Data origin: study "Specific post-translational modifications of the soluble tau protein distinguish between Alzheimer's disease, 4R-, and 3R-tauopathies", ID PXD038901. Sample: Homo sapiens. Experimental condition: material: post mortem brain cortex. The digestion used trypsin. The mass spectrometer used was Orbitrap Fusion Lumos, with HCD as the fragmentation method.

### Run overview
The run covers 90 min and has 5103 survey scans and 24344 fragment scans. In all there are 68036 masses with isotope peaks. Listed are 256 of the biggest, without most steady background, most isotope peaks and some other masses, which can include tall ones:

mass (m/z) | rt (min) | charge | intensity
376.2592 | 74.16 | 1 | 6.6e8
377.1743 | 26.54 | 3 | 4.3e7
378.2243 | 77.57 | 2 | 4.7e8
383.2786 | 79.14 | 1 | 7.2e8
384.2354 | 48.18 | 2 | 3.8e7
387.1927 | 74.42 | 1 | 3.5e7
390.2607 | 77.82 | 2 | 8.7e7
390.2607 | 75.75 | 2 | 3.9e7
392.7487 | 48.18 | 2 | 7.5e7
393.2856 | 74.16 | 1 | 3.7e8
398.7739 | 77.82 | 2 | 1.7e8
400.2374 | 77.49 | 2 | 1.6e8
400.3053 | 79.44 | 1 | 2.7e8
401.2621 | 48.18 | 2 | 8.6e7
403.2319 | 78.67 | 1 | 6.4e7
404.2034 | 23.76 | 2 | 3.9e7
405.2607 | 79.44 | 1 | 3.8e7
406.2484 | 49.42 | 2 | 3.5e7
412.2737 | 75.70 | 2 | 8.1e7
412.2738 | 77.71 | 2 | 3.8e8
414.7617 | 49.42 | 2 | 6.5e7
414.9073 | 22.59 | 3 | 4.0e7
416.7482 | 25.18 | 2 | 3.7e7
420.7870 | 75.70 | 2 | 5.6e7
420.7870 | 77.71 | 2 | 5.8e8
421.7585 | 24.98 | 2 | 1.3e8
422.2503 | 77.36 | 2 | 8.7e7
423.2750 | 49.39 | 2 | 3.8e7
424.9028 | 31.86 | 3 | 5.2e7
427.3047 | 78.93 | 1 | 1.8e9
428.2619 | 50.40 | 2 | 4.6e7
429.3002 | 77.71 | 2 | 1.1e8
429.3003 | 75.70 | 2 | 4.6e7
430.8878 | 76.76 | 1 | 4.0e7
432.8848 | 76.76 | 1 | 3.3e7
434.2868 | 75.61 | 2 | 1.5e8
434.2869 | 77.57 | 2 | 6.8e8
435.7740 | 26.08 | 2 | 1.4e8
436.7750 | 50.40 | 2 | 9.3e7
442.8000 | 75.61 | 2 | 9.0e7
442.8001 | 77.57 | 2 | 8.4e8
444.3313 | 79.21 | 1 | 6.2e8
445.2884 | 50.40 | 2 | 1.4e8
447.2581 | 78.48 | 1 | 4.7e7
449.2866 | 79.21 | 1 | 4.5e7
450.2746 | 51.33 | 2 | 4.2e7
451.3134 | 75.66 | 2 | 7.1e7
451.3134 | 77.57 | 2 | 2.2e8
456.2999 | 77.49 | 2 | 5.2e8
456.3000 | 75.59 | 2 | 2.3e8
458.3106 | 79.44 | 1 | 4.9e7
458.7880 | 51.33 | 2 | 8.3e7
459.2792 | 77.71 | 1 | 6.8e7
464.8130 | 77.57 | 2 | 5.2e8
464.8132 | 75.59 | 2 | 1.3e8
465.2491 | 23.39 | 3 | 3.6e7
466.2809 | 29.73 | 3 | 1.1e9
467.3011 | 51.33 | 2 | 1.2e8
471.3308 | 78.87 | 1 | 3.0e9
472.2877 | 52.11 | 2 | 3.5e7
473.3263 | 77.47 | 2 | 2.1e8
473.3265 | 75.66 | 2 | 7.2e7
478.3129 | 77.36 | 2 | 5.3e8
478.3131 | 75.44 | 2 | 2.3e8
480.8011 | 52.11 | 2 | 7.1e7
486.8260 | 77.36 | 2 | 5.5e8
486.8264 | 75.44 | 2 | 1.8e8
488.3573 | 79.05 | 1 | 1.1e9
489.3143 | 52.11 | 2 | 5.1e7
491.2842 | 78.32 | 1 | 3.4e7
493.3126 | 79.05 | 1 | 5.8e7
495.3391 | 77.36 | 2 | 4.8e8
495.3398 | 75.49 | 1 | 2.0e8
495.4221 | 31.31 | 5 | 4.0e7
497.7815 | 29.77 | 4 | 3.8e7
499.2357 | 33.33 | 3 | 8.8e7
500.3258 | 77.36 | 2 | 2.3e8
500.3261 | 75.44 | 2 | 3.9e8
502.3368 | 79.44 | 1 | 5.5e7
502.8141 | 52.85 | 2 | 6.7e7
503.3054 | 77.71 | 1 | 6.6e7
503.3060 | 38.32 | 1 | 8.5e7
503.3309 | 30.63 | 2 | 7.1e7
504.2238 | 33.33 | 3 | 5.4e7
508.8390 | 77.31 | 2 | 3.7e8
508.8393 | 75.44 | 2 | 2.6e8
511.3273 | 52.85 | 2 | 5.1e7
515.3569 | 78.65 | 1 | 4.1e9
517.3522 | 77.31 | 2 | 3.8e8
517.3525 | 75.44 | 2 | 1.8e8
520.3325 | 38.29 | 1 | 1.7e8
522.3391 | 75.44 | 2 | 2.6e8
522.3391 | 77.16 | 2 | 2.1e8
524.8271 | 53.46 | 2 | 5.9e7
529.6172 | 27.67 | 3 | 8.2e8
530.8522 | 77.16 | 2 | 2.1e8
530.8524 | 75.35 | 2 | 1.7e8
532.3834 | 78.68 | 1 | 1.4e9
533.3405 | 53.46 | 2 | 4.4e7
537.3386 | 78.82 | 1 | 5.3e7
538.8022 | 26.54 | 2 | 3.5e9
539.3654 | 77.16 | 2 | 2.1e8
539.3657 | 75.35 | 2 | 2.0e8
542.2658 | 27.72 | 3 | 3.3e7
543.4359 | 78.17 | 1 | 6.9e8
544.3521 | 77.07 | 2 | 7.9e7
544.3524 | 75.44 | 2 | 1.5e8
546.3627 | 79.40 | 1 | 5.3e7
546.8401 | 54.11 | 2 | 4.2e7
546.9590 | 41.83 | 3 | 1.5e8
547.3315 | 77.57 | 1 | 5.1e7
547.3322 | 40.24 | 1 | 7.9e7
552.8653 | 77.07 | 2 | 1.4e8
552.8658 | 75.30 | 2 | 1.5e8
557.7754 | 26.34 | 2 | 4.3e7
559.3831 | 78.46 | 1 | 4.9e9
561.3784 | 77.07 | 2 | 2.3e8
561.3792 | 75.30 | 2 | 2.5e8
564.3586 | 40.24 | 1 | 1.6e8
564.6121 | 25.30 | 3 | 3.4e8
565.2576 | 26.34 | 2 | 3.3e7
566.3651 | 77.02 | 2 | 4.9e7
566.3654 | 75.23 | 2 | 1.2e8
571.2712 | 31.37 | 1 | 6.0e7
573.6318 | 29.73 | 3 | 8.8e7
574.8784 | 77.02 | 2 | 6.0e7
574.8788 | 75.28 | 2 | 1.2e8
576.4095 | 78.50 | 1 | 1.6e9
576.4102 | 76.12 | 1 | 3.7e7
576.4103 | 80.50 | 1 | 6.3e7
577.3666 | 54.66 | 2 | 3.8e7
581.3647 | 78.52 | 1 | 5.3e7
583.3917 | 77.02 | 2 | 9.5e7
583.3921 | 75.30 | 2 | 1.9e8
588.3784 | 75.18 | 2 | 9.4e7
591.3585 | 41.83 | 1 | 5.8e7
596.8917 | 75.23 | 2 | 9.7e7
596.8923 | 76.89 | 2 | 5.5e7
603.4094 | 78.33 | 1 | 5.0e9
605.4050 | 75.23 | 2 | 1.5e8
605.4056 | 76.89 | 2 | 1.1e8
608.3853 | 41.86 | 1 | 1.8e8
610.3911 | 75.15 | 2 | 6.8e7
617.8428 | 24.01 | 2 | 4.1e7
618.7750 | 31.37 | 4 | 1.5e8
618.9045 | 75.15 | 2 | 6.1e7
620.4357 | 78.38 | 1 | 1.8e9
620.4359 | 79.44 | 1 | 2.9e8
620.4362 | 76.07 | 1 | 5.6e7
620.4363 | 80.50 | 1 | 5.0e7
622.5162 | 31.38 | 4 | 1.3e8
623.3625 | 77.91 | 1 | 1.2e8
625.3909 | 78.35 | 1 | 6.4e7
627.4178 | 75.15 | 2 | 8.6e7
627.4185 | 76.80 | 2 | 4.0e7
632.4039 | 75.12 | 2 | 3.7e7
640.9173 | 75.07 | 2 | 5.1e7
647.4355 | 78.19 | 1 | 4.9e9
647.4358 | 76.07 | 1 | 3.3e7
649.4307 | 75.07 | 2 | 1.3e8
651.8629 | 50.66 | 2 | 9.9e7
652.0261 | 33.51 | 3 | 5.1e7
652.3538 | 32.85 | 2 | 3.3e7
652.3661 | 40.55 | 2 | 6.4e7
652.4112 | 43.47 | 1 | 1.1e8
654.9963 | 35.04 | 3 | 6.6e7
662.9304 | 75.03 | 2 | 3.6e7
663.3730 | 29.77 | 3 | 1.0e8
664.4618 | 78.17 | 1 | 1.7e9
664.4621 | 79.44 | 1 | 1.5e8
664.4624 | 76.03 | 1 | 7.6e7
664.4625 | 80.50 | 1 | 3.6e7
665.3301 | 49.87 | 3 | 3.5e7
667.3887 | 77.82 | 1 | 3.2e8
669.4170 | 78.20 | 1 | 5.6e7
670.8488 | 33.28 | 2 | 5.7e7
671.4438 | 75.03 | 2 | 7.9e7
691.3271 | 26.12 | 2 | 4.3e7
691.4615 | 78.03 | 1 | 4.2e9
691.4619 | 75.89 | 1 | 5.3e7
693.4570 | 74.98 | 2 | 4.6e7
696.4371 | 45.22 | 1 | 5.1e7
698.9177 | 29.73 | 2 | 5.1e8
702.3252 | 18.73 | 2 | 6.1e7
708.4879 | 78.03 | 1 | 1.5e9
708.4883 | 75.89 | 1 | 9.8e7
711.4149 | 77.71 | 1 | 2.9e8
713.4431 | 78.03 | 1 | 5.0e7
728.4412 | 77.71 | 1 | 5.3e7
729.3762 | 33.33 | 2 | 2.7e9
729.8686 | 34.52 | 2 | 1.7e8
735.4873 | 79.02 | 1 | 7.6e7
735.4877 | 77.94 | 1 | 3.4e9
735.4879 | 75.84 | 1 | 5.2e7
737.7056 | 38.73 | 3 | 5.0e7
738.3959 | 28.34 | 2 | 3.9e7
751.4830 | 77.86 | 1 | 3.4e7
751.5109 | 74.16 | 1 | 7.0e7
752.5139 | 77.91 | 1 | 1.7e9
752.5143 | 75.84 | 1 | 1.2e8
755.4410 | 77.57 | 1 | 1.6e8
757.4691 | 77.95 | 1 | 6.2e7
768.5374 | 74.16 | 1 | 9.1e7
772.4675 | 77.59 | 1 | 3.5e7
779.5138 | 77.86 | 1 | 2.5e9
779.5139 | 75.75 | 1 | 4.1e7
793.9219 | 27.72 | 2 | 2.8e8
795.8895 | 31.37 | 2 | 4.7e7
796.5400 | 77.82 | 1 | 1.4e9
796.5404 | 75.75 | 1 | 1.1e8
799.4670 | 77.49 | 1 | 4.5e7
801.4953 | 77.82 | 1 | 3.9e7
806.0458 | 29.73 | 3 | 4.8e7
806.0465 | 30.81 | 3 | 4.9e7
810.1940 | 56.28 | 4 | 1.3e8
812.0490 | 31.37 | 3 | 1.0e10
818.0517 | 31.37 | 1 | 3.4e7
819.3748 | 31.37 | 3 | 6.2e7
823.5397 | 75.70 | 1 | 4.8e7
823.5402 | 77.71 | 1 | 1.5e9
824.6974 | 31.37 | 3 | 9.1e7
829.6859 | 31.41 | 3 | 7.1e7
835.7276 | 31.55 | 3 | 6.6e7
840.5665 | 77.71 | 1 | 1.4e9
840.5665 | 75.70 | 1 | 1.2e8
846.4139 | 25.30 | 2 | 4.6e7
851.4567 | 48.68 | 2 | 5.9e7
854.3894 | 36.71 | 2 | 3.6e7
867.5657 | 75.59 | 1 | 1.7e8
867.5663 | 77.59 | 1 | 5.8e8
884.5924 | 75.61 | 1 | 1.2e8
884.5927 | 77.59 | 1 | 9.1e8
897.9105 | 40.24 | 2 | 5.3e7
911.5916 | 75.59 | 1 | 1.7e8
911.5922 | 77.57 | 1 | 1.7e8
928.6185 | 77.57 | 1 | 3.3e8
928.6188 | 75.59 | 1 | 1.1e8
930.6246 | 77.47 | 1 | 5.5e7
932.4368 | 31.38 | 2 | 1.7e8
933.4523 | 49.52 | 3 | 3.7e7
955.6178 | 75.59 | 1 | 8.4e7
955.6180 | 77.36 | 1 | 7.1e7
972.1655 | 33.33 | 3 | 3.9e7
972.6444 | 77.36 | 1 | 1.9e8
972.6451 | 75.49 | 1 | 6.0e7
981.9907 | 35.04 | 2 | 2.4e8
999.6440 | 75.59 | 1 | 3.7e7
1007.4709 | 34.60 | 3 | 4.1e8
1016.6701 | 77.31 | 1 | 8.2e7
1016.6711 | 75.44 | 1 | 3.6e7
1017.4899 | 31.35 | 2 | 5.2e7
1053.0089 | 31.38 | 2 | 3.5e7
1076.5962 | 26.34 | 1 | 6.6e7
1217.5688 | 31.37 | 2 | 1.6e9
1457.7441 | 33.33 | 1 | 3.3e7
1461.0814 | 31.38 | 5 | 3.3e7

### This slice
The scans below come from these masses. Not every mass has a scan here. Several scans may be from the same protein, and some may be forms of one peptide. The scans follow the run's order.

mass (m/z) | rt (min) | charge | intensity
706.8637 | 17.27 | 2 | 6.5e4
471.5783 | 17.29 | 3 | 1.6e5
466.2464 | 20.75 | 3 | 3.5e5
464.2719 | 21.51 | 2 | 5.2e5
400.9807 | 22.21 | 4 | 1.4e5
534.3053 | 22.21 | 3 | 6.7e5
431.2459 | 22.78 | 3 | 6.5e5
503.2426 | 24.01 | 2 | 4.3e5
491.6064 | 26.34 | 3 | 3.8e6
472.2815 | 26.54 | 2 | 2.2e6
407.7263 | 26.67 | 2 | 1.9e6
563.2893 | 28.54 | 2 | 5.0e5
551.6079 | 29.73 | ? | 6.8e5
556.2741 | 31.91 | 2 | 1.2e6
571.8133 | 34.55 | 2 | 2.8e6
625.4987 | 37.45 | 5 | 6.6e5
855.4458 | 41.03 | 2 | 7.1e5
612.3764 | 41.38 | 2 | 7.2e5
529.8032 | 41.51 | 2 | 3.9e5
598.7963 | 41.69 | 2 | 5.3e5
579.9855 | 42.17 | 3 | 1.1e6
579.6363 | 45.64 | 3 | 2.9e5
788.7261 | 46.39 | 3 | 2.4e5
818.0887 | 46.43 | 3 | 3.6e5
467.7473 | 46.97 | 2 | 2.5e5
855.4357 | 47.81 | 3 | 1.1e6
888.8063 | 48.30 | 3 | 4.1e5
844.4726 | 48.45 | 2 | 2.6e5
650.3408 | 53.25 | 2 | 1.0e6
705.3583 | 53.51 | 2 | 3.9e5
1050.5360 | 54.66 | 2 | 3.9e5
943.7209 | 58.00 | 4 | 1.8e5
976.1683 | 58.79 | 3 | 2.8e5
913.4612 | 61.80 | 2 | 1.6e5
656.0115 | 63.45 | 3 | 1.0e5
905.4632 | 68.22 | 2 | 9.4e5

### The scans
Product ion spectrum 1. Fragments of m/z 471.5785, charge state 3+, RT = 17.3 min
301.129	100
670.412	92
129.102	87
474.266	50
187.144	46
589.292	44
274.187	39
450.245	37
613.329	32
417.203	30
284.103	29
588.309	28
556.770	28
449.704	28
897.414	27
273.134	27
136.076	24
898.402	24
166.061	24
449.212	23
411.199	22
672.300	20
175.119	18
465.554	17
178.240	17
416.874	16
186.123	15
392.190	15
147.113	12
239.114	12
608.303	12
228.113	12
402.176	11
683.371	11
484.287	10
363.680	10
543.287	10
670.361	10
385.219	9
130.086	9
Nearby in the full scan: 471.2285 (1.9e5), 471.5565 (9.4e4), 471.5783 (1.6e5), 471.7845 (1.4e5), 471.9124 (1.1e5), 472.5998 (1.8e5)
Peak labels:
y1 +K 147.113
y6 672.300
b3 +LRD 385.219
b4 +V 484.287
b5 +E 613.329
y1-H2O 129.102
y1-NH3 130.086
y6-CH4SO 608.303
y7-NH3++ 392.190
precursor-CH4SO+++ 450.245
Leading candidate: LRDVEKGFM(ox)SSK (prob. 0.90)

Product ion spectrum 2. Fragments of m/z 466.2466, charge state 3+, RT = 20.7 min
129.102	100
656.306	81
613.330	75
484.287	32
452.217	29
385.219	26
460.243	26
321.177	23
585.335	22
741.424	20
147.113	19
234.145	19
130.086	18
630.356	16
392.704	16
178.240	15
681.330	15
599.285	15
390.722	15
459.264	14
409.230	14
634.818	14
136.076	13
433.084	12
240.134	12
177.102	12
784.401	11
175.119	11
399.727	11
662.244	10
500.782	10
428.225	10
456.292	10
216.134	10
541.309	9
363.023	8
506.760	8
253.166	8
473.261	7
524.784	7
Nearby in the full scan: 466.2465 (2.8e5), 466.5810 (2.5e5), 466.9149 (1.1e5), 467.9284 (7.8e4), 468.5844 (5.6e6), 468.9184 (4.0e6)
Relative to scan 1, this peptide measures about 16.00 Da lighter. The peaks in common include scan 1's b3, b4, b5 and y1. Moved by the same mass: scan 1's y6 to 656.306.
Peak labels:
y1 +K 147.113
y2 +S 234.145
y3 +S 321.177
y4 +M 452.217
y5 +F 599.285
y6 +G 656.306
y7 +K 784.401
y7++ 392.704
y9++ +VE 506.760
b3 +LRD 385.219
b4 +V 484.287
b5 +E 613.330
b6 +K 741.424
b7++ +G 399.727
b8++ +F 473.261
y1-H2O 129.102
y1-NH3 130.086
y2-H2O 216.134
b2-NH3 253.166
b7-H2O++ 390.722
a4 456.292
a5 585.335
precursor-H2O+++ 460.243
Leading candidate: LRDVEKGFMSSK (prob. 0.99)

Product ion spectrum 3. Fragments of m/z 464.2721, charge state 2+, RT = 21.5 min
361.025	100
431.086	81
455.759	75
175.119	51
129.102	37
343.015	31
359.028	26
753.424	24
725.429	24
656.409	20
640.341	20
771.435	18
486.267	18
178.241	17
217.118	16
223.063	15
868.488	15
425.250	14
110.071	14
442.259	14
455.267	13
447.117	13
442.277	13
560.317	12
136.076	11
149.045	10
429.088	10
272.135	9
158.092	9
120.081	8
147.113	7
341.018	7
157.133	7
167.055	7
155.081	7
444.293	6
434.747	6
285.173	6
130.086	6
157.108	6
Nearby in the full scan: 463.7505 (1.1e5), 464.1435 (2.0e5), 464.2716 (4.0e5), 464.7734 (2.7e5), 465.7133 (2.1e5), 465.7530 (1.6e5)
Peak labels:
y1 +R 175.119
y4 +PGL 442.277
y6 +TL 656.409
y7 +D 771.435
b2 +RD 272.135
b4 +TL 486.267
b6 +PG 640.341
b7 +L 753.424
y1-H2O 157.108
y1-NH3 158.092
y4-NH3 425.250
a7 725.429
precursor-H2O++ 455.267
precursor-NH3++ 455.759
Leading candidate: RDTLPGLR (prob. 0.99)

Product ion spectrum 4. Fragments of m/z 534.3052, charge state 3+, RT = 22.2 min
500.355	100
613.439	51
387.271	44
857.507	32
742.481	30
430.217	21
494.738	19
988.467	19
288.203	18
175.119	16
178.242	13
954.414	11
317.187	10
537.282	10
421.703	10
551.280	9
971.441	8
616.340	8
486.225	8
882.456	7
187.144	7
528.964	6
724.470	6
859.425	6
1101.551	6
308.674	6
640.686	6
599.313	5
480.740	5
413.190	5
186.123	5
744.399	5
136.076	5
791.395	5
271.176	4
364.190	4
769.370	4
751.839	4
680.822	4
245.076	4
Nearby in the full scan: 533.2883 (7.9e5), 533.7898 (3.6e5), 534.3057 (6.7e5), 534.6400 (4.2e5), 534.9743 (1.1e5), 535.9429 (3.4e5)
Peak labels:
y1 +R 175.119
y2 +I 288.203
y3 +V 387.271
y4 +L 500.355
y5 +I 613.439
y6 +E 742.481
y7 +D 857.507
b6 616.340
b6++ 308.674
b7 +Q 744.399
b8 +D 859.425
b8++ 430.217
b9 +E 988.467
b9++ 494.738
b10 +I 1101.551
b10++ 551.280
y2-NH3 271.176
y6-H2O 724.470
b6-NH3 599.313
b7-NH3++ 364.190
b8-NH3++ 421.703
b9-NH3 971.441
b9-NH3++ 486.225
internal-DE 245.076
Leading candidate: KKTSGNQDEILVIR (prob. 0.99)

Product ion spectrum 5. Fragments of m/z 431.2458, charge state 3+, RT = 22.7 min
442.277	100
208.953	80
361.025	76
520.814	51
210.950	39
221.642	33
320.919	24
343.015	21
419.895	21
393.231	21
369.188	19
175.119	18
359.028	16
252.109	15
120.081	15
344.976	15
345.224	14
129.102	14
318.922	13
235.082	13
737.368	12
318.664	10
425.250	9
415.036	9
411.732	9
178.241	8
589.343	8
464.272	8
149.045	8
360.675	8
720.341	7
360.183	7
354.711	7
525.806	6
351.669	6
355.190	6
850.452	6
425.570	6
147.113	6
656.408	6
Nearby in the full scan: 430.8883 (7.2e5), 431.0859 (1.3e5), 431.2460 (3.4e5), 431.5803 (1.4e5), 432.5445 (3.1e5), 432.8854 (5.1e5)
Compared with scan 3, this peptide measures about 364.19 Da heavier. Recurring here: scan 3's y1, y4 and y6. Shifted by that mass: scan 3's b4 to 850.452 (b7 here).
Peak labels:
y1 +R 175.119
y3 +GL 345.224
y4 +P 442.277
y4++ 221.642
y6 +TL 656.408
y8++ +RD 464.272
y9++ +I 520.814
y10++ +H 589.343
y10+++ 393.231
b2 +NH 252.109
b5++ +IRD 318.664
b6 +T 737.368
b6++ 369.188
b7 +L 850.452
b2-NH3 235.082
b6-NH3 720.341
b6-H2O++ 360.183
b6-NH3++ 360.675
precursor-NH3+++ 425.570
Leading candidate: NHIRDTLPGLR (prob. 0.99)

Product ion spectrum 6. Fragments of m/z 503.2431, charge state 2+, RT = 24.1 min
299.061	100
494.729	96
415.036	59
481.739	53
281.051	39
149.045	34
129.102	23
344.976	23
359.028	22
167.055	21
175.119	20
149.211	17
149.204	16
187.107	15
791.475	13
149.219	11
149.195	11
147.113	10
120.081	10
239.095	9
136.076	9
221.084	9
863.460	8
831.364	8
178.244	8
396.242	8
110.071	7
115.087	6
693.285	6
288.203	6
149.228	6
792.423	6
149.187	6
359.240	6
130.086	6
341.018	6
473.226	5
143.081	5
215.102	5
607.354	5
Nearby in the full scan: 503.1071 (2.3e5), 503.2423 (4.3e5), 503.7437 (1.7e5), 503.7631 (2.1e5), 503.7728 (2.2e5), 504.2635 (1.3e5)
Peak labels: nothing assigned
Leading candidate: unidentified

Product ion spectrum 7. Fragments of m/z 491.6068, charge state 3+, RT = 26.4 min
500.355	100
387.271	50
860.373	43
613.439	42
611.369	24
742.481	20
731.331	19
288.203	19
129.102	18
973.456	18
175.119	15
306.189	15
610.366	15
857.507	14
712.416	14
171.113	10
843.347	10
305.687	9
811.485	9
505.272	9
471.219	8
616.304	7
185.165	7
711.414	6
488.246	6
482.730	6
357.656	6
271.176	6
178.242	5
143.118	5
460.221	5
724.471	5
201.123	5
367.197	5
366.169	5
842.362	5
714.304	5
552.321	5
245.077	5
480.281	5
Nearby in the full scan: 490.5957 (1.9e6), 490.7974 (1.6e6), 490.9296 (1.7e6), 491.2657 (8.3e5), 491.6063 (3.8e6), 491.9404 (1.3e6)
Relative to scan 4, this peptide measures about 128.10 Da lighter. The peaks in common include scan 4's y1, y2, y3, y4, y5, y6 and y7. Shifted by that mass, divided by the ion's charge: that scan's b6 to 488.246 (b5 here), b7 to 616.304 (b6 here), b8 to 731.331 (b7 here), b8++ to 366.169 (b7++ here), b9 to 860.373 (b8 here).
Peak labels:
y1 +R 175.119
y2 +I 288.203
y3 +V 387.271
y4 +L 500.355
y5 +I 613.439
y6 +E 742.481
y7 +D 857.507
b5 488.246
b6 +Q 616.304
b7 +D 731.331
b7++ 366.169
b8 +E 860.373
b9 +I 973.456
y2-NH3 271.176
y6-H2O 724.471
b5-NH3 471.219
b7-NH3 714.304
b7-NH3++ 357.656
b8-H2O 842.362
b8-NH3 843.347
internal-DE 245.077
Leading candidate: KTSGNQDEILVIR (prob. 0.99)

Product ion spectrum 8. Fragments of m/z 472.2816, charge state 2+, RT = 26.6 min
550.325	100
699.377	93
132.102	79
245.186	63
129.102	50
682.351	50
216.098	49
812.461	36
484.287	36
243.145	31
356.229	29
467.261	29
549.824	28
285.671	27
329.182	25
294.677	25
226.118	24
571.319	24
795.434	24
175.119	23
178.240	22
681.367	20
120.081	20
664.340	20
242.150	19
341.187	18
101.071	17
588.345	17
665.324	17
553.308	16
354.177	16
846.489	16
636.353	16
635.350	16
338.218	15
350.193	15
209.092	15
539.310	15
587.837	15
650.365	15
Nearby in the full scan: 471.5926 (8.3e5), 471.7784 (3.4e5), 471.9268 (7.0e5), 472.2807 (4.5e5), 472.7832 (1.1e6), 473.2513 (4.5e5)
Peak labels:
y1 +L 132.102
y2 +L 245.186
b2 +NK 243.145
b3 +L 356.229
b4 +Q 484.287
b5 +S 571.319
b6 +Q 699.377
b6++ 350.193
b7 +L 812.461
b2-NH3 226.118
b3-H2O 338.218
b4-NH3 467.261
b5-H2O 553.308
b6-H2O 681.367
b6-NH3 682.351
b6-H2O++ 341.187
b7-NH3 795.434
internal-QS 216.098
internal-LQ 242.150
internal-LQS 329.182
Q immonium 101.071
Leading candidate: NKLQSQLL (prob. 0.99)

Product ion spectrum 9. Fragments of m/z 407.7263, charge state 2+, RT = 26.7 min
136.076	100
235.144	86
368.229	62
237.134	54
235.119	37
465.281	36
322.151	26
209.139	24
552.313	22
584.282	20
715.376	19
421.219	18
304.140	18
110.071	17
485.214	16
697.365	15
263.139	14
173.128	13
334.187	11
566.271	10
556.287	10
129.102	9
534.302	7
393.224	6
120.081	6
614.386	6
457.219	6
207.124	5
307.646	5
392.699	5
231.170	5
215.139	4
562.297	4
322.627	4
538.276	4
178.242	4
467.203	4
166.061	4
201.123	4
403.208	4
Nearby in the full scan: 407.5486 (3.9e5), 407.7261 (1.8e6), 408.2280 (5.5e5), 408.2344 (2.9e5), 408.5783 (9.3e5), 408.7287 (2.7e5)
Peak labels:
y2 +VL 231.170
y3 +H 368.229
y4 +P 465.281
y5 +S 552.313
y6 +Y 715.376
b2 +VY 263.139
b5 +SPH 584.282
y5-H2O 534.302
y6-H2O 697.365
b5-H2O 566.271
a2 235.144
a5 556.287
internal-PH-CO 207.124
internal-HV-CO 209.139
internal-PH 235.119
internal-HV 237.134
internal-SPH-H2O 304.140
internal-SPH 322.151
internal-PHV 334.187
internal-SPHV 421.219
internal-YSPH 485.214
H immonium 110.071
Y immonium 136.076
Leading candidate: VYSPHVL (prob. 0.99)

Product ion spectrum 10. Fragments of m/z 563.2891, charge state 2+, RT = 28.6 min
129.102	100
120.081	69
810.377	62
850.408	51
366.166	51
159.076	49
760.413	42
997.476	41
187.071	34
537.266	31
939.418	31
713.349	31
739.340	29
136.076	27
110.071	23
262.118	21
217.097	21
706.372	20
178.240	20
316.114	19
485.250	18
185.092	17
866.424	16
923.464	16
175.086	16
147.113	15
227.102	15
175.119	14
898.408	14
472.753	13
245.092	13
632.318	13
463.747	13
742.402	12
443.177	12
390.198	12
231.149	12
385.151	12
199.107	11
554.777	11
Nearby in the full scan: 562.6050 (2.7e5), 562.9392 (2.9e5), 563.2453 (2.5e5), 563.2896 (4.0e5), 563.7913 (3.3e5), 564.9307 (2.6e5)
Peak labels:
y3 +PSY 366.166
y7 850.408
y8 +F 997.476
b6 760.413
b8++ +PS 472.753
b6-H2O 742.402
b8-H2O++ 463.747
precursor-NH3++ 554.777
internal-FLSH 485.250
H immonium 110.071
F immonium 120.081
Y immonium 136.076
Leading candidate: KFFLSHPSY (prob. 0.98)

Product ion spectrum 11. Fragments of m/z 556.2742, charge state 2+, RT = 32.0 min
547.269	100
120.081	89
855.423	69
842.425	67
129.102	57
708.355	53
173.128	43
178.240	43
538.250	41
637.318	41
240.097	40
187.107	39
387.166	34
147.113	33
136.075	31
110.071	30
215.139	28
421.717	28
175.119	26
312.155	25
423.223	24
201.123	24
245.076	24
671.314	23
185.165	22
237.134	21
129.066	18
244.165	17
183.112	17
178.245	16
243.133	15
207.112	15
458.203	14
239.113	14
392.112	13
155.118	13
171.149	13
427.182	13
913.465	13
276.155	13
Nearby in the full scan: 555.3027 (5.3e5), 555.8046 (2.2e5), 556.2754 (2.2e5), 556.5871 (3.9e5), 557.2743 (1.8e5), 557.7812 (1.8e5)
Peak labels:
y1 +K 147.113
y2 +E 276.155
y3 +F 423.223
y4 +D 538.250
y5 +V 637.318
y6 +A 708.355
y7 +F 855.423
y1-H2O 129.102
b2-H2O 239.113
b2-NH3 240.097
b3-NH3 387.166
b4-NH3 458.203
b6-H2O 671.314
precursor-H2O++ 547.269
F immonium 120.081
Leading candidate: QQFAVDFEK (prob. 0.99)

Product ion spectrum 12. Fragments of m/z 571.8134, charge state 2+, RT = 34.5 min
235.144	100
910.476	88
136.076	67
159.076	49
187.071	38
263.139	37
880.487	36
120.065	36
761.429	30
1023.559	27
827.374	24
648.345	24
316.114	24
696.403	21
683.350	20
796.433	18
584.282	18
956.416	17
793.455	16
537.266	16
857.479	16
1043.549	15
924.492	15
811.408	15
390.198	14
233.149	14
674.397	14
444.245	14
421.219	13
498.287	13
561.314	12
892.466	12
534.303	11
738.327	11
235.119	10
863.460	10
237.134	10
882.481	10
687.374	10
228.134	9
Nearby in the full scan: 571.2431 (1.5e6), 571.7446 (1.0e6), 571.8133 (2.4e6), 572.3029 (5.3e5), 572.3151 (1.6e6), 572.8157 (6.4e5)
Relative to scan 9, this peptide measures about 328.17 Da heavier. Recurring here: scan 9's b2 and b5. Shifted by that mass: that scan's y3 to 696.403 (y6 here), y4 to 793.455 (y7 here), y5 to 880.487 (y8 here), y6 to 1043.549 (y9 here).
Peak labels:
y1 +T 120.065
y2 +L 233.149
y6 696.403
y7 +P 793.455
y8 +S 880.487
y9 +Y 1043.549
b2 +VY 263.139
b5 +SPH 584.282
b6 +V 683.350
b7 +L 796.433
b8 +N 910.476
b9 +L 1023.559
y8-NH3 863.460
b8-H2O 892.466
a2 235.144
a8 882.481
internal-LN 228.134
internal-PH 235.119
internal-HV 237.134
internal-SPHV 421.219
internal-PHVLN 561.314
internal-PHVLNL 674.397
Y immonium 136.076
Leading candidate: VYSPHVLNLT (prob. 0.99)

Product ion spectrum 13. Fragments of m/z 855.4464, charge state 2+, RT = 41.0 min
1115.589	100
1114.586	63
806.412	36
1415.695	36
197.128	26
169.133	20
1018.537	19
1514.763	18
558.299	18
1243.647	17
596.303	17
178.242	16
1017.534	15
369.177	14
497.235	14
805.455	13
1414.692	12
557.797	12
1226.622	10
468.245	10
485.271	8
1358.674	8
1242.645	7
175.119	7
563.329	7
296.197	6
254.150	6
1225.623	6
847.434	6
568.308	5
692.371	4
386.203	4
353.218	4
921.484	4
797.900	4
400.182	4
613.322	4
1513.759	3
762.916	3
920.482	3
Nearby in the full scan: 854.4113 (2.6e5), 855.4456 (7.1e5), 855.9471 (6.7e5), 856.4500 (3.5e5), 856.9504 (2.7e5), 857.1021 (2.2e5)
Peak labels:
y1 +R 175.119
y4 +FQI 563.329
y5 +E 692.371
y6 +I 805.455
y7 +D 920.482
y8 +P 1017.534
y9 +P 1114.586
y9++ 557.797
y10 +Q 1242.645
y12 +GD 1414.692
y13 +V 1513.759
b2 +VP 197.128
b3 +V 296.197
b4 +G 353.218
b5 +D 468.245
b6 +Q 596.303
y10-NH3 1225.623
a2 169.133
a6 568.308
internal-PVG 254.150
internal-PVGD 369.177
internal-VGDQ 400.182
internal-PVGDQ 497.235
Leading candidate: VPVGDQPPDIEFQIR (prob. 0.99)

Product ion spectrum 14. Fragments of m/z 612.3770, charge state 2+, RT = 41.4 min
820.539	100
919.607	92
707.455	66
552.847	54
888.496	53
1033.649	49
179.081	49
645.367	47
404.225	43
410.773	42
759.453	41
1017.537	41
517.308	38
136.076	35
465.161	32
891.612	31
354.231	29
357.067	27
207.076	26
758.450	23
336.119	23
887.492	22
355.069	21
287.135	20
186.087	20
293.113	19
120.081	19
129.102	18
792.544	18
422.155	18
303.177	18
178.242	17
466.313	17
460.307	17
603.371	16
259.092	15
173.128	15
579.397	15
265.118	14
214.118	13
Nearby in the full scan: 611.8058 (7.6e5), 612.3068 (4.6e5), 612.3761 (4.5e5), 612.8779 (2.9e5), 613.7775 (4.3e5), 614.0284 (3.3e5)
Peak labels:
b4 466.313
b5 +L 579.397
b6 +Q 707.455
b6++ 354.231
b7 +L 820.539
b7++ 410.773
b8 +V 919.607
b8++ 460.307
b9 +N 1033.649
b10++ +A 552.847
y3-H2O 287.135
a7 792.544
a8 891.612
precursor-H2O++ 603.371
internal-NA 186.087
internal-VN 214.118
Leading candidate: RPLVLQLVNAT (prob. 0.99)

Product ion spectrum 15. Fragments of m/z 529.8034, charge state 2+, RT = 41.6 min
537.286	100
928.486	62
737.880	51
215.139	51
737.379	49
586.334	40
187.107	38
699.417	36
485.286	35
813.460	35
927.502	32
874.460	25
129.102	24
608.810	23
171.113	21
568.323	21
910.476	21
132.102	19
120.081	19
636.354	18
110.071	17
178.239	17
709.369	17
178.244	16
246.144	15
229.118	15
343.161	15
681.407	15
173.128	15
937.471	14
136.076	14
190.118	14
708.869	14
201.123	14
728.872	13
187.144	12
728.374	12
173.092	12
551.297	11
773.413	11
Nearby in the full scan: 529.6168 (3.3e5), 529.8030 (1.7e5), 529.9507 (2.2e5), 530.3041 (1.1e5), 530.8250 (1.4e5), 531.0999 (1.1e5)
Peak labels:
y1 +I 132.102
y2 +N 246.144
b4 485.286
b5 +T 586.334
b6 +I 699.417
b7 +N 813.460
b8 +N 927.502
y2-NH3 229.118
y3-NH3 343.161
b5-H2O 568.323
b6-H2O 681.407
b8-NH3 910.476
Leading candidate: KGWLTINNI (prob. 0.99)

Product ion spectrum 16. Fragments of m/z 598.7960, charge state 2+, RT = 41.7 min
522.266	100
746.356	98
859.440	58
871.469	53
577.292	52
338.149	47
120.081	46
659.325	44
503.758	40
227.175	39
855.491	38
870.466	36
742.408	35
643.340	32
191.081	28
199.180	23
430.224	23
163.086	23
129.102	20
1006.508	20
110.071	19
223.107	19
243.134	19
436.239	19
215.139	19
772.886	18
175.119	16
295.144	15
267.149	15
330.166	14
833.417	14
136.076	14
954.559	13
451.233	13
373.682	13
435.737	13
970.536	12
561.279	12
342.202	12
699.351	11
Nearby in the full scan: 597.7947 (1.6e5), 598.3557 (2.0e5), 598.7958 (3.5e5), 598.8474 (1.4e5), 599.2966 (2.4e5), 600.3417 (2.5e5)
Peak labels:
y1 +R 175.119
y4 +PSY 522.266
y5 +H 659.325
y5++ 330.166
y6 +S 746.356
y6++ 373.682
y7 +L 859.440
y7++ 430.224
y8 +F 1006.508
y8++ 503.758
b1 +(carb)-F 191.081
b2 +F 338.149
b3 +L 451.233
a1 163.086
H immonium 110.071
F immonium 120.081
Y immonium 136.076
Leading candidate: (carb)-FFLSHPSYR (prob. 0.90)

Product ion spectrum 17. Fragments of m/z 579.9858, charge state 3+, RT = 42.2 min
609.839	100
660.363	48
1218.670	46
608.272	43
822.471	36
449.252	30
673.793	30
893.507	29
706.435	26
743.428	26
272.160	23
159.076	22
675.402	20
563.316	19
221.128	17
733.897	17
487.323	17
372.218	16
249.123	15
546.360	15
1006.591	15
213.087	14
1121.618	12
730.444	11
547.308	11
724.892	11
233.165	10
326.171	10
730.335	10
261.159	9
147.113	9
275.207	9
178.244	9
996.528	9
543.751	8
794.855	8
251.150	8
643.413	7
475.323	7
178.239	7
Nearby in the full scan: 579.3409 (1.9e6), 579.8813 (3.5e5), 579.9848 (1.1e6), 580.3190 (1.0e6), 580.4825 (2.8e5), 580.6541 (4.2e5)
Peak labels:
y1 +K 147.113
y2 +K 275.207
y4 +TV 475.323
y5 +A 546.360
y6 +E 675.402
y7 +F 822.471
y8 +A 893.507
y9 +L 1006.591
y10 +D 1121.618
y11 +P 1218.670
y11++ 609.839
y12++ +T 660.363
y13++ +F 733.897
b2 +TG 159.076
b3 +L 272.160
y13-H2O++ 724.892
internal-PD 213.087
internal-FT-CO 221.128
internal-LF-CO 233.165
internal-FT 249.123
internal-LF 261.159
internal-PDL 326.171
Leading candidate: TGLFTPDLAFEATVKK (prob. 0.99)

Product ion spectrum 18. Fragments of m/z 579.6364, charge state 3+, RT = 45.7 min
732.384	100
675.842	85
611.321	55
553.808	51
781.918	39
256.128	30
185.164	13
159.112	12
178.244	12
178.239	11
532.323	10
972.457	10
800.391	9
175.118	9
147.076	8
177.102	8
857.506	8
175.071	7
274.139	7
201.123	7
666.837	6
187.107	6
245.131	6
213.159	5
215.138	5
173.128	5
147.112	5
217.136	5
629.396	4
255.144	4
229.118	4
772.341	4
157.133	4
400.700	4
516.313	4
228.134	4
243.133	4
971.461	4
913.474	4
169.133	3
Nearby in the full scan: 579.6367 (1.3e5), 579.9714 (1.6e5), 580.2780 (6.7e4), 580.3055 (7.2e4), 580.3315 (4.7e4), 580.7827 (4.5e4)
Peak labels:
y1 +R 175.118
y4 +FLP 532.323
y9++ 553.808
y10++ +N(deam) 611.321
y11++ +E 675.842
y12++ +L 732.384
y13++ +V 781.918
b2 +SS 175.071
b3 +V 274.139
y2-NH3 255.144
y11-H2O++ 666.837
b3-H2O 256.128
a2 147.076
internal-SV-CO 159.112
internal-VL-CO 185.164
internal-SV 187.107
internal-VL 213.159
internal-LE-CO 215.138
internal-LE 243.133
Leading candidate: SSVLEN(deam)FVGRDFLPR (prob. 0.99)

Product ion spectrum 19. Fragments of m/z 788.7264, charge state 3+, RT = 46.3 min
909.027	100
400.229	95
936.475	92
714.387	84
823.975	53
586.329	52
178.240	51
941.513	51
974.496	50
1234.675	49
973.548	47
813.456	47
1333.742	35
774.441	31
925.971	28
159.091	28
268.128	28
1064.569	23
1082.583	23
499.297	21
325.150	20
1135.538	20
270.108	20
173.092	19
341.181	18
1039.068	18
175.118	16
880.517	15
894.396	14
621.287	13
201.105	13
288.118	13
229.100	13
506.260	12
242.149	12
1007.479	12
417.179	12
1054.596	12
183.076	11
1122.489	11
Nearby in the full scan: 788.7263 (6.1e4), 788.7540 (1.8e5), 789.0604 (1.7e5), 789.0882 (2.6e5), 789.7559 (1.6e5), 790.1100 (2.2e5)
Peak labels:
y1 +R 175.118
y4 +PAG 400.229
y5 +V 499.297
y6 +S 586.329
y7 +Q 714.387
y8 +V 813.456
y9 +Q 941.513
y10 +L 1054.596
y17++ 925.971
y18++ +P 974.496
b4 417.179
b3-H2O 268.128
internal-PM-CO 201.105
internal-PM 229.100
internal-LQ 242.149
internal-PPPVD 506.260
internal-PPPVDD 621.287
W immonium 159.091
Leading candidate: STPMPPPVDDSWLQVQSVPAGR (prob. 0.90)

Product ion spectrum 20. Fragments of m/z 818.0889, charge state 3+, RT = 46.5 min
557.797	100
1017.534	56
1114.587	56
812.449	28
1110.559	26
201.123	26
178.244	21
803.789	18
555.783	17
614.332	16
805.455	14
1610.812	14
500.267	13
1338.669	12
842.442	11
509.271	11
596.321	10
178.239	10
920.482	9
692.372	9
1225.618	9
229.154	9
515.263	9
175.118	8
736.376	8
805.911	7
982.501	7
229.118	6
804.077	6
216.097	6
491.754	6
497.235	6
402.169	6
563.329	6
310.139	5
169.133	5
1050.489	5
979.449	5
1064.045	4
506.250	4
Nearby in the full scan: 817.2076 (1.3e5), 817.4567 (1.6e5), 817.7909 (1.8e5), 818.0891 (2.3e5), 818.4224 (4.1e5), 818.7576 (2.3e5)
Compared with scan 13, this peptide measures about 742.37 Da heavier. Shared peaks include scan 13's y1, y4, y5, y6, y7, y8, y9 and y9++. Shifted by that mass: that scan's b6 to 1338.669 (b13 here).
Peak labels:
y1 +R 175.118
y4 +FQI 563.329
y5 +E 692.372
y6 +I 805.455
y7 +D 920.482
y8 +P 1017.534
y8++ 509.271
y9 +P 1114.587
y9++ 557.797
y14 1610.812
y14++ 805.911
y19++ 1064.045
b2 +DL 229.118
b8 842.442
b13 1338.669
y8-H2O++ 500.267
y10-NH3 1225.618
a2 201.123
internal-PPD 310.139
internal-PVGDQ 497.235
internal-PGMTK 515.263
internal-PGMTKV 614.332
Leading candidate: DLPGMTKVPVGDQPPDIEFQIR (prob. 0.90)

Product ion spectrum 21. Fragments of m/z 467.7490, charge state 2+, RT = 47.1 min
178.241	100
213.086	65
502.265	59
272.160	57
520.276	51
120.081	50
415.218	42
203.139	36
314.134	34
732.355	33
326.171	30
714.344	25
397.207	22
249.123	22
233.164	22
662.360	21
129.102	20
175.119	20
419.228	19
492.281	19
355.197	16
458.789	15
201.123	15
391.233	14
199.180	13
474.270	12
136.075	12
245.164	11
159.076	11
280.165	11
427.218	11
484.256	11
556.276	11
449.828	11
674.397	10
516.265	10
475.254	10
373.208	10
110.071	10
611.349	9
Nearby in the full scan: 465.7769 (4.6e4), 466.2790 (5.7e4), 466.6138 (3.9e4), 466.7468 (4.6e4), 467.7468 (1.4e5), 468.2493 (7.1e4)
Relative to scan 17, the neutral mass is about 803.45 Da lighter. Recurring here: scan 17's b2 and b3. Shifted by that mass: scan 17's y9 to 203.139 (y2 here), y11 to 415.218 (y4 here).
Peak labels:
y2 +LA 203.139
y4 +PD 415.218
y5 +T 516.265
b2 +TG 159.076
b3 +L 272.160
b4 +F 419.228
b5 +T 520.276
b7 +PD 732.355
y4-H2O 397.207
b5-H2O 502.265
b7-H2O 714.344
a4 391.233
a5 492.281
internal-PD 213.086
internal-FT 249.123
internal-TPD 314.134
internal-PDL 326.171
internal-TPDL 427.218
F immonium 120.081
Leading candidate: TGLFTPDLA (prob. 0.98)

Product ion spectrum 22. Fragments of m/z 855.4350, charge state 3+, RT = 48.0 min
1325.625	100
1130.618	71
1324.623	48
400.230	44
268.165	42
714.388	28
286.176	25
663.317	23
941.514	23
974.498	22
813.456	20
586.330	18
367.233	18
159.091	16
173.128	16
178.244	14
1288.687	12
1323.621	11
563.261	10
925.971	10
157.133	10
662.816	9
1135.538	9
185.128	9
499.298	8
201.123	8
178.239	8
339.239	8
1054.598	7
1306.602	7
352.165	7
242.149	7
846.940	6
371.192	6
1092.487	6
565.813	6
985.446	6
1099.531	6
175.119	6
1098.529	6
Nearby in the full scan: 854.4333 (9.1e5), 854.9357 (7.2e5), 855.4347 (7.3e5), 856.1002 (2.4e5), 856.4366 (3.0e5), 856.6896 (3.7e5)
Relative to scan 19, this peptide measures about 200.13 Da heavier. Recurring here: scan 19's y5, y6, y7, y8, y9, y10, y17++ and y18++.
Peak labels:
y1 +R 175.119
y4 +PAG 400.230
y5 +V 499.298
y6 +S 586.330
y7 +Q 714.388
y8 +V 813.456
y9 +Q 941.514
y10 +L 1054.598
y17++ 925.971
y18++ +P 974.498
b2 +TV 201.123
b4-H2O 371.192
b13-H2O 1306.602
a2 173.128
internal-LQ 242.149
internal-VPA 268.165
W immonium 159.091
Leading candidate: TVSTPMPPPVDDSWLQVQSVPAGR (prob. 0.99)

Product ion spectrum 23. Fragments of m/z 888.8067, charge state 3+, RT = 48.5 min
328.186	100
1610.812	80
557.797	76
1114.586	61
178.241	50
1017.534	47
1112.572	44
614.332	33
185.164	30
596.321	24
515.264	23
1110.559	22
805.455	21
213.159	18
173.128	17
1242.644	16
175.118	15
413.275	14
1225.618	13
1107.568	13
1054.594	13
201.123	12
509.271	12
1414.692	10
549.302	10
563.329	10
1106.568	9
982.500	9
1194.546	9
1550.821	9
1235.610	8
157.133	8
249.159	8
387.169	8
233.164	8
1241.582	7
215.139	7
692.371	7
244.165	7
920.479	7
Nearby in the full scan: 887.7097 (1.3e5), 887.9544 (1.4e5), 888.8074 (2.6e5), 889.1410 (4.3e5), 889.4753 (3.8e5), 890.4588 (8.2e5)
Against scan 20, this peptide measures about 212.15 Da heavier. The peaks in common include that scan's y5, y6, y7, y8, y8++, y9, y9++ and y14. Shifted by that mass: that scan's b8 to 1054.594 (b10 here), b13 to 1550.821 (b15 here).
Peak labels:
y1 +R 175.118
y4 +FQI 563.329
y5 +E 692.371
y6 +I 805.455
y7 +D 920.479
y8 +P 1017.534
y8++ 509.271
y9 +P 1114.586
y9++ 557.797
y10 +Q 1242.644
y12 +GD 1414.692
y14 +PV 1610.812
y20++ 1112.572
b2 +LV 213.159
b3 +D 328.186
b10 1054.594
b15 1550.821
y10-NH3 1225.618
a2 185.164
internal-PGMT 387.169
internal-PGMTK 515.264
internal-PGMTKV 614.332
Leading candidate: LVDLPGMTKVPVGDQPPDIEFQIR (prob. 0.99)

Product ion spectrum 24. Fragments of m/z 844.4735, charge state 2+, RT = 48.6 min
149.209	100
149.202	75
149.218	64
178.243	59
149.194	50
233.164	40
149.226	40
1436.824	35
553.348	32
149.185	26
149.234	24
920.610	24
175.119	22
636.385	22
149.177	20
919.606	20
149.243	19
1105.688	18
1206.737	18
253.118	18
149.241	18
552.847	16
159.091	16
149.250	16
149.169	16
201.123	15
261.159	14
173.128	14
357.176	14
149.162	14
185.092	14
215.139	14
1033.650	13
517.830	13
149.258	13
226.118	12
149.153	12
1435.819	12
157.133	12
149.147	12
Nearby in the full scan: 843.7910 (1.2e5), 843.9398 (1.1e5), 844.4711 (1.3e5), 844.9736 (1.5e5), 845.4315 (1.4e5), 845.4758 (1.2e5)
Against scan 14, this peptide measures about 464.19 Da heavier. Recurring here: that scan's b8, b9 and b10++.
Peak labels:
y2 +YA 253.118
b8 919.606
b9 +N 1033.650
b10++ +A 552.847
b13 +TTE 1435.819
Leading candidate: RPLVLQLVNATTEYA (prob. 0.60); else anything else (prob. 0.40)

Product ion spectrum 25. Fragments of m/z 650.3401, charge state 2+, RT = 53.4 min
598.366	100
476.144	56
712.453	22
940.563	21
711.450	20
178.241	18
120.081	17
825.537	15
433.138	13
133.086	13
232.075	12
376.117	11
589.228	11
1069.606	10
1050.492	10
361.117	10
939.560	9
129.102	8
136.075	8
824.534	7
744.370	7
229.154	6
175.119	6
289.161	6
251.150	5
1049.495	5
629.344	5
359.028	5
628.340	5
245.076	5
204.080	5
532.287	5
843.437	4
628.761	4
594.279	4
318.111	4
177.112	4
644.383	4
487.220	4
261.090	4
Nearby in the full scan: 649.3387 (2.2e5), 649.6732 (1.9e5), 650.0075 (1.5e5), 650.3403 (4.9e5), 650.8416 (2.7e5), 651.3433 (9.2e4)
Peak labels:
y1 +R 175.119
y2 +N 289.161
y5 +PLV 598.366
y6 +I 711.450
y7 +L 824.534
y8 +D 939.560
b2 +(carb)-GM 232.075
b3 +E 361.117
b4 +D 476.144
b5 +L 589.228
a2 204.080
internal-ED 245.076
internal-ME 261.090
internal-MED 376.117
Leading candidate: (carb)-GMEDLIPLVNR (prob. 0.90)

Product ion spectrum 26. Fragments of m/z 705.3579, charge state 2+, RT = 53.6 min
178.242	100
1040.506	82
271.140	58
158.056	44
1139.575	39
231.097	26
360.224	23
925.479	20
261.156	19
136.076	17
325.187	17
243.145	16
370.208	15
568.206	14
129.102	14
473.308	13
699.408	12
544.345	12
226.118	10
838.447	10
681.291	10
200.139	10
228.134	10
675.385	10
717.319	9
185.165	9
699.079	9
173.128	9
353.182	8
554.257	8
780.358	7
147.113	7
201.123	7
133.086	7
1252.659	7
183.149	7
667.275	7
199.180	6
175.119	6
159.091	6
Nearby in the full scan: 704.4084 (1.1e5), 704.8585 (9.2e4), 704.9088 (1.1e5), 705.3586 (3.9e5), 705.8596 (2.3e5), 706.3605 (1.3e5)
Peak labels:
y1 +K 147.113
y2 +N 261.156
y3 +V 360.224
y4 +I 473.308
y5 +A 544.345
y6 +M 675.385
y7 +Y 838.447
y8 +S 925.479
y9 +D 1040.506
y10 +V 1139.575
y11 +L 1252.659
b1 +(carb)-N 158.056
b2 +L 271.140
b3 +V 370.208
y1-H2O 129.102
b3-NH3 353.182
b5-H2O 554.257
b6-H2O 717.319
a2 243.145
Y immonium 136.076
Leading candidate: (carb)-NLVDSYMAIVNK (prob. 0.90)

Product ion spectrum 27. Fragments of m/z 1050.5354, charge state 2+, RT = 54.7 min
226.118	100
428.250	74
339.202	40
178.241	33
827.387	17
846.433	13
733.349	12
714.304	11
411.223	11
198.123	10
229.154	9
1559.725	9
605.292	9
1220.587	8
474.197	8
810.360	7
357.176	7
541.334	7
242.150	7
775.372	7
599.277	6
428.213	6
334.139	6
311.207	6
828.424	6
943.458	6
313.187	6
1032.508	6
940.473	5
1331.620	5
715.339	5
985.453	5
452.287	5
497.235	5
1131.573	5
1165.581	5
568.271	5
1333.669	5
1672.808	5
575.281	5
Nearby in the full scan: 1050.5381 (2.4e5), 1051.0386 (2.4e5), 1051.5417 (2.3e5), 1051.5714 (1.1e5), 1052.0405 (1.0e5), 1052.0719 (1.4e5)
Peak labels:
y4 428.250
y5 +L 541.334
b2 +LQ 242.150
b3 +D 357.176
b4 +A 428.213
b5 +F 575.281
b7 +SA 733.349
b8 +I 846.433
b13 1331.620
b15 +LD 1559.725
b16 +L 1672.808
y3-H2O 313.187
y4-NH3 411.223
b7-H2O 715.339
b8-H2O 828.424
internal-DAF 334.139
internal-LPQ 339.202
internal-LPQI 452.287
Leading candidate: LQDAFSAIGQNADLDLPQIA (prob. 0.90)

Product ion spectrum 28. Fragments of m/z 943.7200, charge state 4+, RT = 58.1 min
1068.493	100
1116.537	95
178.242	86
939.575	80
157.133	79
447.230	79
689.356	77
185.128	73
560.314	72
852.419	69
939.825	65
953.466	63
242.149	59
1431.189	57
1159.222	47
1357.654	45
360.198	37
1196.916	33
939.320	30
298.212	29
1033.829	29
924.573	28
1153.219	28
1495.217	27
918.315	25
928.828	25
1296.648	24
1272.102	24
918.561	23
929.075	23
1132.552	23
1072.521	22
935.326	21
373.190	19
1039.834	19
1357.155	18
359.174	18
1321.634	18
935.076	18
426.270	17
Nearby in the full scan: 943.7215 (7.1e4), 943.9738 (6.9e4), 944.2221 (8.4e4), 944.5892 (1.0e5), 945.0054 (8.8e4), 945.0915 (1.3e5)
Peak labels:
y4 360.198
y5 +S 447.230
y6 +L 560.314
y7 +E 689.356
y8 +Y 852.419
y9 +T 953.466
y10 +D 1068.493
y23++ 1272.102
y24++ +V 1321.634
y25++ +A 1357.155
y29+++ 1072.521
b2 +AL 185.128
b3 +L 298.212
b4 +Q 426.270
a2 157.133
internal-LQ 242.149
internal-QMV 359.174
internal-LQM 373.190
y25++ iso1 1357.654
Leading candidate: ALLQMVQQFAVDFEKRIEGSGDQIDTYELSGGAR (prob. 0.90)

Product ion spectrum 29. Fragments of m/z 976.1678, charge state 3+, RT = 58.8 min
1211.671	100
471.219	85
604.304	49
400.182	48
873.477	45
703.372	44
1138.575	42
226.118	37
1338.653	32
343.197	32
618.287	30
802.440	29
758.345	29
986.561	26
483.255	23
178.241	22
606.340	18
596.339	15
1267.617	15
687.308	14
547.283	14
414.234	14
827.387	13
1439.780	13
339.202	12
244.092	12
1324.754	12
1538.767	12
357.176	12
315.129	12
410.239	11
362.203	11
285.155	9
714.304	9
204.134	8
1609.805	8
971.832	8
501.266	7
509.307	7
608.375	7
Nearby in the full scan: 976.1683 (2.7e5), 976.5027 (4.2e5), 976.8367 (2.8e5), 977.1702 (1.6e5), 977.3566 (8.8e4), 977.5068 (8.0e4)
Peak labels:
y2 +GK 204.134
y4 +SA 362.203
y6 +GQ 547.283
y7 +G 604.304
y8 +V 703.372
y9 +V 802.440
y10 +A 873.477
y11 +I 986.561
y13 +PQ 1211.671
y13++ 606.340
y14 +L 1324.754
y15 +D 1439.780
b2 +(carb)-LQ 285.155
b3 +D 400.182
b4 +A 471.219
b5 +F 618.287
b6-H2O 687.308
b7-H2O 758.345
internal-PQ 226.118
internal-QD 244.092
internal-QDA 315.129
internal-LPQ 339.202
internal-PQIA 410.239
internal-PQIAV 509.307
internal-PQIAVV 608.375
Leading candidate: (carb)-LQDAFSAIGQNADLDLPQIAVVGGQSAGK (prob. 0.90)

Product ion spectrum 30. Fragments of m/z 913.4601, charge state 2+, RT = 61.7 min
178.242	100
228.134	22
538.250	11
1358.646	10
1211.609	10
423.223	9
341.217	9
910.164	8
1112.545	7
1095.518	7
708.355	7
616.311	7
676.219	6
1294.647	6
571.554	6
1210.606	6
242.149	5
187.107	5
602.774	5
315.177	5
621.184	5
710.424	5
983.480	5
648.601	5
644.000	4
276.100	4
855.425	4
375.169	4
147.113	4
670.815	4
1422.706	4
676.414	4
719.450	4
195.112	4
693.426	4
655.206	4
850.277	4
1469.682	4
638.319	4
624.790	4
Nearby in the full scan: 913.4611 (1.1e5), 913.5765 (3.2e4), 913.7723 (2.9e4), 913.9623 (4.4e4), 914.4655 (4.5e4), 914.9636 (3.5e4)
Against scan 11, this peptide measures about 714.37 Da heavier. Recurring here: that scan's y1, y3, y4, y6 and y7.
Peak labels:
y1 +K 147.113
y3 +FE 423.223
y4 +D 538.250
y6 +AV 708.355
y7 +F 855.425
y8 +Q 983.480
y10 +VQ 1210.606
b2 +(carb)-AL 228.134
b3 +L 341.217
b5 +QM(ox) 616.311
y11-NH3++ 670.815
internal-QM(ox)V 375.169
Leading candidate: (carb)-ALLQM(ox)VQQFAVDFEK (prob. 0.90)

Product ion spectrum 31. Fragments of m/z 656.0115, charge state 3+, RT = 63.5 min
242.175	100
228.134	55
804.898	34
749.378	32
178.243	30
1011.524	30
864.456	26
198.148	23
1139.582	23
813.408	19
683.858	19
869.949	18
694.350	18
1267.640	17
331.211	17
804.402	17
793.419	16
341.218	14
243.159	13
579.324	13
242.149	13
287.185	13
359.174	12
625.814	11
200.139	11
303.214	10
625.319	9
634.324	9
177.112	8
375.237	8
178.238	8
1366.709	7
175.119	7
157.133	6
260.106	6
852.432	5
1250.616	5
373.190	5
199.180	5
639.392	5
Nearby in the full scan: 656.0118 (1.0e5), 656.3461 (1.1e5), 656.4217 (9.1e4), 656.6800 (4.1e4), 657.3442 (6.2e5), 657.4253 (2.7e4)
Peak labels:
y1 +R 175.119
y2 +K 303.214
y4 +FE 579.324
y5 +D 694.350
y6 +V 793.419
y7 +A 864.456
y8 +F 1011.524
y9 +Q 1139.582
y10 +Q 1267.640
y10++ 634.324
y11 +V 1366.709
y11++ 683.858
y12++ +M 749.378
y13++ +Q 813.408
y14++ +L 869.949
b2 +(carb)-AL 228.134
b3 +L 341.218
y10-NH3 1250.616
y10-H2O++ 625.319
y10-NH3++ 625.814
y13-H2O++ 804.402
y13-NH3++ 804.898
a2 200.139
internal-LQ 242.149
internal-QM 260.106
internal-QMV 359.174
internal-LQM 373.190
Leading candidate: (carb)-ALLQMVQQFAVDFEKR (prob. 0.80); else anything else (prob. 0.20)

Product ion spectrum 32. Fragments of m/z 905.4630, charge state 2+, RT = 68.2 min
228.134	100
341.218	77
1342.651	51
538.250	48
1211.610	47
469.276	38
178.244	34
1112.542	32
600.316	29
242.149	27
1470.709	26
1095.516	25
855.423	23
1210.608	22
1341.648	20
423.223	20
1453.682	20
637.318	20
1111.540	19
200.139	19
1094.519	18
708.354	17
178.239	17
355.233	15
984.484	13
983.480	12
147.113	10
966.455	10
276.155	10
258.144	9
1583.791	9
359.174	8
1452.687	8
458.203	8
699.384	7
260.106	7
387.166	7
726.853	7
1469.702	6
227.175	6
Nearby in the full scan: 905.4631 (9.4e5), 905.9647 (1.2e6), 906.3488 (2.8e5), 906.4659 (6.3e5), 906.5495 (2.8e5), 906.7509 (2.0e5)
Against scan 30, this peptide measures about 15.99 Da lighter. Shared peaks include that scan's b3, y1, y3, y4, y6, y7, y8 and y10. Shifted by that mass: that scan's b5 to 600.316.
Peak labels:
y1 +K 147.113
y2 +E 276.155
y3 +F 423.223
y4 +D 538.250
y5 +V 637.318
y6 +A 708.354
y7 +F 855.423
y8 +Q 983.480
y9 +Q 1111.540
y10 +V 1210.608
y11 +M 1341.648
y12 +Q 1469.702
b2 +(carb)-AL 228.134
b3 +L 341.218
b4 +Q 469.276
b5 +M 600.316
b6 +V 699.384
y2-H2O 258.144
y8-NH3 966.455
y9-NH3 1094.519
y12-NH3 1452.687
a2 200.139
internal-LL 227.175
internal-LQ 242.149
internal-QM 260.106
internal-LLQ 355.233
internal-QMV 359.174
y8 iso1 984.484
Leading candidate: (carb)-ALLQMVQQFAVDFEK (prob. 0.90)

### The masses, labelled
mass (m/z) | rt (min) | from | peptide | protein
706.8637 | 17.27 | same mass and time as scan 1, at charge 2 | LRDVEKGFM(ox)SSK | DNM1
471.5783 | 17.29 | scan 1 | LRDVEKGFM(ox)SSK | DNM1
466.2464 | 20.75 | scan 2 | LRDVEKGFMSSK | DNM1
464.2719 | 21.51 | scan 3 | RDTLPGLR | DNM1
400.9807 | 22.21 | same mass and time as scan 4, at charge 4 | KKTSGNQDEILVIR | DNM1
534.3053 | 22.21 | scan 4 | KKTSGNQDEILVIR | DNM1
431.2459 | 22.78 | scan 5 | NHIRDTLPGLR | DNM1
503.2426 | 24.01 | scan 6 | unknown | -
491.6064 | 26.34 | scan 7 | KTSGNQDEILVIR | DNM1
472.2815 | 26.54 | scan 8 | NKLQSQLL | DNM1
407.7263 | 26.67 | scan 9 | VYSPHVL | DNM1 (or a close relative)
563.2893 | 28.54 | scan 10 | KFFLSHPSY | DNM1
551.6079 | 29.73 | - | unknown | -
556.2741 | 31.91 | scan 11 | QQFAVDFEK | DNM1 (or a close relative)
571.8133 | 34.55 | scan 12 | VYSPHVLNLT | DNM1 (or a close relative)
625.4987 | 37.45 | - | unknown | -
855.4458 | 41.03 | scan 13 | VPVGDQPPDIEFQIR | DNM1
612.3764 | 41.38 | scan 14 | RPLVLQLVNAT | DNM1
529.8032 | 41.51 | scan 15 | KGWLTINNI | DNM1
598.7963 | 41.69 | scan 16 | (carb)-FFLSHPSYR | DNM1
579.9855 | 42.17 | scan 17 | TGLFTPDLAFEATVKK | a variant or close relative of DNM1
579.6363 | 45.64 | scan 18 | SSVLEN(deam)FVGRDFLPR | DNM1 (or a close relative)
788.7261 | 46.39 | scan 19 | STPMPPPVDDSWLQVQSVPAGR | DNM1
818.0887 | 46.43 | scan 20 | DLPGMTKVPVGDQPPDIEFQIR | DNM1
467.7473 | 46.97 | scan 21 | TGLFTPDLA | a variant or close relative of DNM1
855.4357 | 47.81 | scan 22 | TVSTPMPPPVDDSWLQVQSVPAGR | DNM1
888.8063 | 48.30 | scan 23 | LVDLPGMTKVPVGDQPPDIEFQIR | DNM1
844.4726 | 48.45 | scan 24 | RPLVLQLVNATTEYA (uncertain) | DNM1, if the peptide is right
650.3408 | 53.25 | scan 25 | (carb)-GMEDLIPLVNR | DNM1
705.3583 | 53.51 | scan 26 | (carb)-NLVDSYMAIVNK | DNM1 (or a close relative)
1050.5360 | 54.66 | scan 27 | LQDAFSAIGQNADLDLPQIA | DNM1
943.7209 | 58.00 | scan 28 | ALLQMVQQFAVDFEKRIEGSGDQIDTYELSGGAR | DNM1
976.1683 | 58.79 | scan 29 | (carb)-LQDAFSAIGQNADLDLPQIAVVGGQSAGK | DNM1
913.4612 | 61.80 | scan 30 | (carb)-ALLQM(ox)VQQFAVDFEK | DNM1 (or a close relative)
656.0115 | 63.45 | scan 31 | (carb)-ALLQMVQQFAVDFEKR (uncertain) | DNM1 (or a close relative), if the peptide is right
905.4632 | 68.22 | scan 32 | (carb)-ALLQMVQQFAVDFEK | DNM1 (or a close relative)

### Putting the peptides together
- Scans 1, 2, 3, 4, 5, 7, 8, 9, 10, 11, 12, 13, 14, 15, 16, 17, 18, 19, 20, 21, 22, 23, 25, 26, 27, 28, 29, 30 and 32: 27 peptides of Dynamin-1 (DNM1, Q05193) or of its close relatives. Scans 24 and 31 may belong here too.